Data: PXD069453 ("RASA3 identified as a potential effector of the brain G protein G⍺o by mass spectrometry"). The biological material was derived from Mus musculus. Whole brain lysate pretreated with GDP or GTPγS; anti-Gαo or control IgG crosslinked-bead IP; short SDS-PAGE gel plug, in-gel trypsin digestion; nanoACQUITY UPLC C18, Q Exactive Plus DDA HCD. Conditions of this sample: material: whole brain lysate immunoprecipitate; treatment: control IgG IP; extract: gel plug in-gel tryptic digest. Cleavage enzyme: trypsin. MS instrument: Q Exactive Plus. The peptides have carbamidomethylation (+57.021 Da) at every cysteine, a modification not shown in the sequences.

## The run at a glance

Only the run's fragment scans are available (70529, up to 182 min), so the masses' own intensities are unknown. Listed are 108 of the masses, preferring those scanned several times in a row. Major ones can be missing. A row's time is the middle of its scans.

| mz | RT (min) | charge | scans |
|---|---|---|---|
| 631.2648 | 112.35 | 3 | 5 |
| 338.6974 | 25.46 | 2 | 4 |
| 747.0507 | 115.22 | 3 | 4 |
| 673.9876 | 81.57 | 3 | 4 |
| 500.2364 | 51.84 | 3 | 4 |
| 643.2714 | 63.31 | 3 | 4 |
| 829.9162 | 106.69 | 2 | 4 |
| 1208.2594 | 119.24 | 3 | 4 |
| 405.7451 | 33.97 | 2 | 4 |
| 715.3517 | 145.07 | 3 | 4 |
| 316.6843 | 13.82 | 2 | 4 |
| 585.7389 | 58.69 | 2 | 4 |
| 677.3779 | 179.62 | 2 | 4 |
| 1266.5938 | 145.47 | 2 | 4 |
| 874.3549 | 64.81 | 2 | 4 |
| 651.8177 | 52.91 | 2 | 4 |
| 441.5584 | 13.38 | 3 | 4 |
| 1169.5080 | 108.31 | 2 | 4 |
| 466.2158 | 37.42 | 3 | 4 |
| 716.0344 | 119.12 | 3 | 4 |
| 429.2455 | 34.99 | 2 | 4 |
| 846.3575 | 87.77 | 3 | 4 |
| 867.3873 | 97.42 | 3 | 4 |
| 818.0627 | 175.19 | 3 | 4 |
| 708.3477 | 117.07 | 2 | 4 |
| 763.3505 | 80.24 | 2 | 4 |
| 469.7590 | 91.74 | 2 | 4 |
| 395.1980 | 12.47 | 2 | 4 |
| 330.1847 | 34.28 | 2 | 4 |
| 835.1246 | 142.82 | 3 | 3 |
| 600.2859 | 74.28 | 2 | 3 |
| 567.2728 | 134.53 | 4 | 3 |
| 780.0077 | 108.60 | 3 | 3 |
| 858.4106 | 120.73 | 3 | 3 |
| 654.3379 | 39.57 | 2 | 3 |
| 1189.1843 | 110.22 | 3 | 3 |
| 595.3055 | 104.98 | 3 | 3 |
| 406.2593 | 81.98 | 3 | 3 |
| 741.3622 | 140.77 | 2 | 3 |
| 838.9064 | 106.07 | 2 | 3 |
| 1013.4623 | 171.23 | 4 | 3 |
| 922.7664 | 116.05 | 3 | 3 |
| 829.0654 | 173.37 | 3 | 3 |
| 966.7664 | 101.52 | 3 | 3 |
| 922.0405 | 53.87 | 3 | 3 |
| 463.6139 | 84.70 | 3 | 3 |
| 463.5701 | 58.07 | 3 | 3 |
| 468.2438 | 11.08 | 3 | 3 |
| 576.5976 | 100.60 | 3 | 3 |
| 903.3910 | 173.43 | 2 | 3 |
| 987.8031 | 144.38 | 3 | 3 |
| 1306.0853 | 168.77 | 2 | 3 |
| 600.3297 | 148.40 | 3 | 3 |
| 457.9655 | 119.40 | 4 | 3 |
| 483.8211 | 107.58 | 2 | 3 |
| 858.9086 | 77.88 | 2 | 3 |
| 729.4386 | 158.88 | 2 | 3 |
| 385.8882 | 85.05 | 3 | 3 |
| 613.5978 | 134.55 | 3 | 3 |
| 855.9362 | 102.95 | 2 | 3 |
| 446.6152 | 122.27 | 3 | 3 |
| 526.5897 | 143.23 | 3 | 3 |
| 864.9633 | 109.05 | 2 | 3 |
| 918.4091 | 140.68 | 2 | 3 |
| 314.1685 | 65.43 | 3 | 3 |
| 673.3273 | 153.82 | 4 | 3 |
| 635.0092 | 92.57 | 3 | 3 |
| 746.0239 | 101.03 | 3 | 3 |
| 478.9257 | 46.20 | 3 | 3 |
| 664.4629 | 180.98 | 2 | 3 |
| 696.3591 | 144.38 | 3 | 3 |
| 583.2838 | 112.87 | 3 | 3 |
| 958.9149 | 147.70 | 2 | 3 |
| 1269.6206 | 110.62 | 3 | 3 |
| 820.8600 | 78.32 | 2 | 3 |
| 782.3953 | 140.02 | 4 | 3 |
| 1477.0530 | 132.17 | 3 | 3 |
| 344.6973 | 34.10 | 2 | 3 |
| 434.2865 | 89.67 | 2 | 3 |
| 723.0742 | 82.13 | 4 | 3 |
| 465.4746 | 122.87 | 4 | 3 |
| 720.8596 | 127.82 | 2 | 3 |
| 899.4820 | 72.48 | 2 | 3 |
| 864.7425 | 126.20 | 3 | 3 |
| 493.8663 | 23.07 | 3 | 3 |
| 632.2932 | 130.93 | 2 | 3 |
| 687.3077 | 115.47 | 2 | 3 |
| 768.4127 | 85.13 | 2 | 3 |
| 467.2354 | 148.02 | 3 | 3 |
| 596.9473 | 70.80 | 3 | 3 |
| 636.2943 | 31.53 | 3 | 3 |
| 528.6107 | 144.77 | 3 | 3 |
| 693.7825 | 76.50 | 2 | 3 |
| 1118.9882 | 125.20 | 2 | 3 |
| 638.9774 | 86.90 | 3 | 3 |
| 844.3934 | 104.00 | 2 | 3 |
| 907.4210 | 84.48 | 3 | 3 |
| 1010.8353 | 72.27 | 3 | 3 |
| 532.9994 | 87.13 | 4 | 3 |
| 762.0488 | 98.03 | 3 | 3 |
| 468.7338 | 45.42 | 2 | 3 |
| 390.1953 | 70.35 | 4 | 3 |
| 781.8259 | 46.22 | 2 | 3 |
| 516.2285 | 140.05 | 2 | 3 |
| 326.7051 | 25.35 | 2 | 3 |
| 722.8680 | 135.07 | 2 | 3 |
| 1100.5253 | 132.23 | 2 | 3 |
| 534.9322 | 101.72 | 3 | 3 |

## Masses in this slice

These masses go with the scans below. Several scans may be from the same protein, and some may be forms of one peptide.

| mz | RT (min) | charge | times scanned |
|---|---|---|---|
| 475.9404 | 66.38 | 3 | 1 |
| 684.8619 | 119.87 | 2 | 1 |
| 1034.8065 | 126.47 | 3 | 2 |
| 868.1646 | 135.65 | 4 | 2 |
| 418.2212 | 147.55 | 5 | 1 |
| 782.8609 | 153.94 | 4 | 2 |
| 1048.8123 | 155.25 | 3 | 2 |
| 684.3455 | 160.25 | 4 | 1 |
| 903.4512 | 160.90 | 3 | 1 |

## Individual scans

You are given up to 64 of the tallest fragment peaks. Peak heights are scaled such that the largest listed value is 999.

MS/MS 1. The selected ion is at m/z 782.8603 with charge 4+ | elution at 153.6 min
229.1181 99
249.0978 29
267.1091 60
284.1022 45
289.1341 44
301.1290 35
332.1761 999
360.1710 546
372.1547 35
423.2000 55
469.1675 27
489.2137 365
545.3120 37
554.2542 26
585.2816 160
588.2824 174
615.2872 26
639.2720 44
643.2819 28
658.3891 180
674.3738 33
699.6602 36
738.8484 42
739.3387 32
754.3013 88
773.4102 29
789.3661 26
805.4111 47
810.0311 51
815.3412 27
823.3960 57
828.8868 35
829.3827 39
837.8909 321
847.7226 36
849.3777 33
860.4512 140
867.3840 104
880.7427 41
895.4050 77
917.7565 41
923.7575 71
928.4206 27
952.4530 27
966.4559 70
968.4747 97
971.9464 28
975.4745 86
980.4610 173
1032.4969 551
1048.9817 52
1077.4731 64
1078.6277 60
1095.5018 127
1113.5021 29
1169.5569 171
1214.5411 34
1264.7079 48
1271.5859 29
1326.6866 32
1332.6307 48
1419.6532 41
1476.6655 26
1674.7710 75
Peak identities:
545.3120 y4
658.3891 y5
773.4102 y6
860.4512 y7
975.4745 y8
1032.4969 y9
1169.5569 y10
585.2816 y10^2
1332.6307 y11
1419.6532 y12
1476.6655 y13
738.8484 y13^2
789.3661 y14^2
1674.7710 y15
837.8909 y15^2
895.4050 y16^2
1113.5021 y20^2
1214.5411 y22^2
810.0311 y22^3
847.7226 y23^3
880.7427 y24^3
923.7575 y25^3
360.1710 b2
489.2137 b3
588.2824 b4
1048.9817 b18^2
699.6602 b18^3
1077.4731 b19^2
828.8868 y15-H2O^2
829.3827 y15-NH3^2
971.9464 y18-NH3^2
332.1761 a2
229.1181 int EV
249.0978 int EH-H2O
267.1091 int EH
301.1290 int YH
423.2000 int HGID
469.1675 int SDEH
643.2819 int PTGSYH
Interpretation: [+26.0157]-FWEVISDEHGIDPTGSYHGDSDLQLER (0.90)

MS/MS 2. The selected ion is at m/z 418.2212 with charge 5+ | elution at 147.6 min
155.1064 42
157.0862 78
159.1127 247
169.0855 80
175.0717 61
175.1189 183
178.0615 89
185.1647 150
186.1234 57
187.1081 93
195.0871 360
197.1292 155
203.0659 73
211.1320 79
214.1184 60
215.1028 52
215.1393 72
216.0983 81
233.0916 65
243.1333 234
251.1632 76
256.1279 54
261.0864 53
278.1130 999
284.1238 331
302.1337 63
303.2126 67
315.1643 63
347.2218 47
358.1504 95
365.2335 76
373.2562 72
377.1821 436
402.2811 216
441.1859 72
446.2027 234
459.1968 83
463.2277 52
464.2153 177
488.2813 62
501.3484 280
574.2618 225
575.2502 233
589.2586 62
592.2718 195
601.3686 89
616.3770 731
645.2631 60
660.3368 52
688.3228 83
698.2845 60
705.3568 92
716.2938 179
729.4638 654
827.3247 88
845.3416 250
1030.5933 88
Peak identities:
303.2126 y2
402.2811 y3
501.3484 y4
616.3770 y5
729.4638 y6
365.2335 y6^2
1030.5933 y9
195.0871 b2
358.1504 b3
459.1968 b4
645.2631 b6
716.2938 b7
845.3416 b8
441.1859 b4-H2O
698.2845 b7-H2O
827.3247 b8-H2O
284.1238 int VDS-H2O
302.1337 int VDS
Interpretation: GHYTEGAELVDSVLDVVRK (0.99)

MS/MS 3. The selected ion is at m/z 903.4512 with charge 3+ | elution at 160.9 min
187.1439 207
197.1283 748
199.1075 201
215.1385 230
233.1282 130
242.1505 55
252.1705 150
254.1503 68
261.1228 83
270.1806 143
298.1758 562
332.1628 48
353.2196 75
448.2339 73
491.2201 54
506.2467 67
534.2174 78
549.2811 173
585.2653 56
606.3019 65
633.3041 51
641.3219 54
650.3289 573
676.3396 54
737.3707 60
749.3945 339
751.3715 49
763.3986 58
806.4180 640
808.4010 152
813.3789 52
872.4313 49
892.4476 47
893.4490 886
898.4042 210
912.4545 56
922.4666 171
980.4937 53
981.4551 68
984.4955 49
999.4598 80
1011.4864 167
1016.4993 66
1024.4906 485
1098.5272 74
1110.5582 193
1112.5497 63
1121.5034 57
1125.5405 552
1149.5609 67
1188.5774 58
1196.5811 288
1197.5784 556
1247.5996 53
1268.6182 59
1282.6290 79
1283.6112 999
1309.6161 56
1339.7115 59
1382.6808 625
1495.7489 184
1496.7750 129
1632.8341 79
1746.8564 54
Peak identities:
448.2339 y3
549.2811 y4
650.3289 y5
749.3945 y6
806.4180 y7
893.4490 y8
1024.4906 y9
1125.5405 y10
1196.5811 y11
1283.6112 y12
1382.6808 y13
1495.7489 y14
1632.8341 y15
1746.8564 y16
1016.4993 y19^2
1247.5996 y23^2
215.1385 b2
633.3041 y5-NH3
808.4010 y15-NH3^2
1188.5774 y22-NH3^2
197.1283 b2-H2O
298.1758 b3-H2O
187.1439 a2
199.1075 int TP
534.2174 int PTYGD
Interpretation: LTTPTYGDLNHLVSATMSGVTTCLR (0.99)

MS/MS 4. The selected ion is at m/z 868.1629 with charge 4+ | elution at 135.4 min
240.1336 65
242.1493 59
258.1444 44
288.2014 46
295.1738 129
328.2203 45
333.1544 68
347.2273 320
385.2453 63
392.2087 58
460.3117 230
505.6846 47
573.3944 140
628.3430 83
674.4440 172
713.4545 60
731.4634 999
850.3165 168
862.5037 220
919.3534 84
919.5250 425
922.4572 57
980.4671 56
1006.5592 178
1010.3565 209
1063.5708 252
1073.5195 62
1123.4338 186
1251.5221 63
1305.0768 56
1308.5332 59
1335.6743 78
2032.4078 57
Peak identities:
347.2273 y3
460.3117 y4
573.3944 y5
674.4440 y6
731.4634 y7
862.5037 y8
919.5250 y9
1006.5592 y10
1063.5708 y11
1335.6743 y15
258.1444 b2
850.3165 b7
1010.3565 b8
505.6846 b8^2
1123.4338 b9
1308.5332 b11
713.4545 y7-H2O
240.1336 b2-H2O
242.1493 int LQ
328.2203 int TLL
333.1544 int QGF
385.2453 int GTLL
Interpretation: KESE[+14.0157]SCDCLQGFQLTHSLGGGTGSGMGTLLISK (0.50); else KESESCD[+14.0157]CLQGFQLTHSLGGGTGSGMGTLLISK (0.30)

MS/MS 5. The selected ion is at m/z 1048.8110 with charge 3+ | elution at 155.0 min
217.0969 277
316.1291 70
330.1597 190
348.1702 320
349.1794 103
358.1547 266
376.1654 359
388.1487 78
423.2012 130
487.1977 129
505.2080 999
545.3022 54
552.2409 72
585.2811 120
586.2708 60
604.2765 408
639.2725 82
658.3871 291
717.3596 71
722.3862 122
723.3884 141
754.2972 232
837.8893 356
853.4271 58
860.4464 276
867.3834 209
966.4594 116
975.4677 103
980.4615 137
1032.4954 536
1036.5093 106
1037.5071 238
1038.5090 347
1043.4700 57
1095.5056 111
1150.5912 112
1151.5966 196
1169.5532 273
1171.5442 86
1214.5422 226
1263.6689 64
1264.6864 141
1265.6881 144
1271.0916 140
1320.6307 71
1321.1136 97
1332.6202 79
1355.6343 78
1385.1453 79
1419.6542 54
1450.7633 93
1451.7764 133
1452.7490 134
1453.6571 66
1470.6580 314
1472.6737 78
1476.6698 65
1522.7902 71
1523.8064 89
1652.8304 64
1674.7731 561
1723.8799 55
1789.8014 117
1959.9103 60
Compared with scan 1, this peptide measures about 16.00 Da heavier. The peaks in common include scan 1's y10, y10^2, y11, y12, y13, y15, y15^2 and y22^2. Moved by the same mass: that scan's b2 to 376.1654, b3 to 505.2080, b4 to 604.2765.
Peak identities:
545.3022 y4
658.3871 y5
860.4464 y7
975.4677 y8
1032.4954 y9
1169.5532 y10
585.2811 y10^2
1332.6202 y11
1419.6542 y12
1476.6698 y13
1674.7731 y15
837.8893 y15^2
1789.8014 y16
1959.9103 y18
980.4615 y18^2
1214.5422 y22^2
1271.0916 y23^2
1385.1453 y25^2
376.1654 b2
505.2080 b3
604.2765 b4
717.3596 b5
1355.6343 b11
1470.6580 b12
358.1547 b2-H2O
487.1977 b3-H2O
586.2708 b4-H2O
348.1702 a2
316.1291 int WE
423.2012 int HGID
Interpretation: [+42.0106]-FWEVISDEHGIDPTGSYHGDSDLQLER (0.80)

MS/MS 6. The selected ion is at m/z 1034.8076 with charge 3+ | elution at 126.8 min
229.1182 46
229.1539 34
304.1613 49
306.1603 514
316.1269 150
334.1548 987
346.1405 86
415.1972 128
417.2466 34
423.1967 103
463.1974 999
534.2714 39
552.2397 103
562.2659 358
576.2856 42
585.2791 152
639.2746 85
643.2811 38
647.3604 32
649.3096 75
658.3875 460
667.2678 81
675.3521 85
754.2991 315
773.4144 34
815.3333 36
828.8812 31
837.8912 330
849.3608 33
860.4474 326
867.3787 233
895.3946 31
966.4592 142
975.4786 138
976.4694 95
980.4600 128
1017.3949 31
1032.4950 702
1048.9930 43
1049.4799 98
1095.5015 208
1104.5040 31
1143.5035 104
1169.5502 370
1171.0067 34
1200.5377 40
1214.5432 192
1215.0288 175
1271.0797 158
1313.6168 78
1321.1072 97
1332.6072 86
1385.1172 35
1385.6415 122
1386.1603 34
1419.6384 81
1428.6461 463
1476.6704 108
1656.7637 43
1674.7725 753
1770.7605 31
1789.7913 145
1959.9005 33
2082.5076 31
Compared with scan 1, this peptide measures about 26.01 Da lighter. Shared peaks include that scan's y10^2, y11, y12, y13, y15, y15^2, y16^2 and y22^2. Moved by the same mass: that scan's b2 to 334.1548, b3 to 463.1974, b4 to 562.2659.
Peak identities:
304.1613 y2
417.2466 y3
658.3875 y5
773.4144 y6
860.4474 y7
975.4786 y8
1032.4950 y9
1169.5502 y10
585.2791 y10^2
1332.6072 y11
1419.6384 y12
1476.6704 y13
1674.7725 y15
837.8912 y15^2
1789.7913 y16
895.3946 y16^2
1959.9005 y18
980.4600 y18^2
1048.9930 y19^2
1171.0067 y21^2
1214.5432 y22^2
1271.0797 y23^2
1385.1172 y25^2
334.1548 b2
463.1974 b3
562.2659 b4
675.3521 b5
1143.5035 b9
1200.5377 b10
1313.6168 b11
1428.6461 b12
576.2856 y10-H2O^2
1656.7637 y15-H2O
828.8812 y15-H2O^2
1104.5040 y20-H2O^2
306.1603 a2
534.2714 a4
229.1182 int EV
316.1269 int WE
415.1972 int WEV
423.1967 int HGID
643.2811 int PTGSYH
Interpretation: FWEVISDEHGIDPTGSYHGDSDLQLER (0.99)

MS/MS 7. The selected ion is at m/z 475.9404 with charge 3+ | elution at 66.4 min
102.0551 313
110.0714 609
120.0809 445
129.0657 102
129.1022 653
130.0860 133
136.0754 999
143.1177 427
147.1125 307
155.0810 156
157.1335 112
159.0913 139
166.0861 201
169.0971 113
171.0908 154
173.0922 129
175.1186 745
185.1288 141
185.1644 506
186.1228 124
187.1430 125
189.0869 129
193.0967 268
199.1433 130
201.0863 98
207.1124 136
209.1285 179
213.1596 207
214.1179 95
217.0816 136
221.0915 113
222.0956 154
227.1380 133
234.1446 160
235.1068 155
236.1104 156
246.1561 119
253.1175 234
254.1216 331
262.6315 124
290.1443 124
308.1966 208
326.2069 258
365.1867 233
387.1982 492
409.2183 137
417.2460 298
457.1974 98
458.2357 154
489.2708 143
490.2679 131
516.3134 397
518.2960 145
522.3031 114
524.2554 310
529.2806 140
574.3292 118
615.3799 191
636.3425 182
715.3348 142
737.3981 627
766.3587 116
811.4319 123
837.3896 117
Peak identities:
175.1186 y1
417.2460 y3
209.1285 y3^2
516.3134 y4
615.3799 y5
308.1966 y5^2
811.4319 b9
143.1177 a2
102.0551 immonium E
Interpretation: GLAKPGASEVVLER (0.90)

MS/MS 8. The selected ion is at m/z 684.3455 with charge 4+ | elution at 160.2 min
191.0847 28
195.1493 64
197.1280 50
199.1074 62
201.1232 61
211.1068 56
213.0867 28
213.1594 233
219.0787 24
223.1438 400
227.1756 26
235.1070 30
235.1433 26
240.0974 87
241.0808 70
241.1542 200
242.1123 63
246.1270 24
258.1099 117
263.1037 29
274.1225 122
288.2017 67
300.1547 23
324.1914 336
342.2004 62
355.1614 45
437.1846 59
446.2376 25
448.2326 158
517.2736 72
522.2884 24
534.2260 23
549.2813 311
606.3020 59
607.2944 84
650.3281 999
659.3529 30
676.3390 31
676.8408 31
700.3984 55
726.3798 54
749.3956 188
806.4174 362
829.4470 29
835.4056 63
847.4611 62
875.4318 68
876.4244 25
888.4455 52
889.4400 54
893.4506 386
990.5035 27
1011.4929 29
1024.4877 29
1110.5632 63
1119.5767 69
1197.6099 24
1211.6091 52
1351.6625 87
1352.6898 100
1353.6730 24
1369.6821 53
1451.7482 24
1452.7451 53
Relative to scan 3, this peptide measures about 26.02 Da heavier. The peaks in common include scan 3's y3, y4, y5, y6, y7, y8 and y9. Shifted by that mass: scan 3's b2 to 241.1542.
Peak identities:
288.2017 y2
448.2326 y3
549.2813 y4
650.3281 y5
749.3956 y6
806.4174 y7
893.4506 y8
1024.4877 y9
241.1542 b2
342.2004 b3
1352.6898 b12
676.8408 b12^2
1451.7482 b13
726.3798 b13^2
876.4244 y8-NH3
223.1438 b2-H2O
324.1914 b3-H2O
522.2884 b5-H2O
213.1594 a2
191.0847 int MS-CO
199.1074 int TP
201.1232 int VT
219.0787 int MS
246.1270 int CL-CO
274.1225 int CL
300.1547 int TTP
Interpretation: [+26.0157]-LTTPTYGDLNHLVSATMSGVTTCLR (0.85)

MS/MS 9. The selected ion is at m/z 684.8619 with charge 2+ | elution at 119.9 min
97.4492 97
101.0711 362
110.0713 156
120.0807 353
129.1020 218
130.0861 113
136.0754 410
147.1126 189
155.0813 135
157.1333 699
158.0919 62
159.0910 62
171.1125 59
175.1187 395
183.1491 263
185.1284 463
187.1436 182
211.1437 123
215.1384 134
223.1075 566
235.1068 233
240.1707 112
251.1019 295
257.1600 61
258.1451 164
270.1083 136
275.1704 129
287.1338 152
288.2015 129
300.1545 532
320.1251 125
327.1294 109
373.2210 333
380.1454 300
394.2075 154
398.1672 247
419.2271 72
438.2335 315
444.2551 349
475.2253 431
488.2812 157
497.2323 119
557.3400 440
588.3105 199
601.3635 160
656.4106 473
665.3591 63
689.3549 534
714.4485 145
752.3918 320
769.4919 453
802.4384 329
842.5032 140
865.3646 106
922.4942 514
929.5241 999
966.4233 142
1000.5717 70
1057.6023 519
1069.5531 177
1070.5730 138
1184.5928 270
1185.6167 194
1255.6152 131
Peak identities:
147.1126 y1
275.1704 y2
438.2335 y3
665.3591 y5
752.3918 y6
922.4942 y8
1184.5928 y10
185.1284 b2
300.1545 b3
129.1020 y1-H2O
130.0861 y1-NH3
257.1600 y2-H2O
258.1451 y2-NH3
157.1333 a2
320.1251 int DFG
101.0711 immonium Q
120.0807 immonium F
136.0754 immonium Y
Interpretation: IADFGLSNLYQK (0.99)

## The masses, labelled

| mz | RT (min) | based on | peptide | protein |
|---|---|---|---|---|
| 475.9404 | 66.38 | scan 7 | GLAKPGASEVVLER | Nuak1 |
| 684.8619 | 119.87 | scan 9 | IADFGLSNLYQK | Nuak1 |
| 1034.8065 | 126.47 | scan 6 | FWEVISDEHGIDPTGSYHGDSDLQLER | Tubb2a (or a close relative) |
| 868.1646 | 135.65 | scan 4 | KESE[+14.0157]SCDCLQGFQLTHSLGGGTGSGMGTLLISK (uncertain) | Tubb2a (or a close relative), if the peptide is right |
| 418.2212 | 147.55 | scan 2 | GHYTEGAELVDSVLDVVRK | Tubb2a (or a close relative) |
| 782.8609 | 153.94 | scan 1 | [+26.0157]-FWEVISDEHGIDPTGSYHGDSDLQLER | Tubb2a (or a close relative) |
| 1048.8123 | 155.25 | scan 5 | [+42.0106]-FWEVISDEHGIDPTGSYHGDSDLQLER (uncertain) | Tubb2a (or a close relative), if the peptide is right |
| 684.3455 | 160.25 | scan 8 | [+26.0157]-LTTPTYGDLNHLVSATMSGVTTCLR | Tubb2a (or a close relative) |
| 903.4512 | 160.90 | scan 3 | LTTPTYGDLNHLVSATMSGVTTCLR | Tubb2a (or a close relative) |

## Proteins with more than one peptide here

- Scans 1, 2, 3, 6 and 8: 3 peptides of Tubulin beta-2A chain (Tubb2a, Q7TMM9). These scans cover residues 20-46, 104-122 and 217-241 of its 445 residues. Each could also come from a close relative. Scans 4 and 5 may belong here too.
- Scans 7 and 9: 2 peptides of NUAK family SNF1-like kinase 1 (Nuak1, Q641K5). These scans cover residues 195-206 and 352-365 of its 658 residues.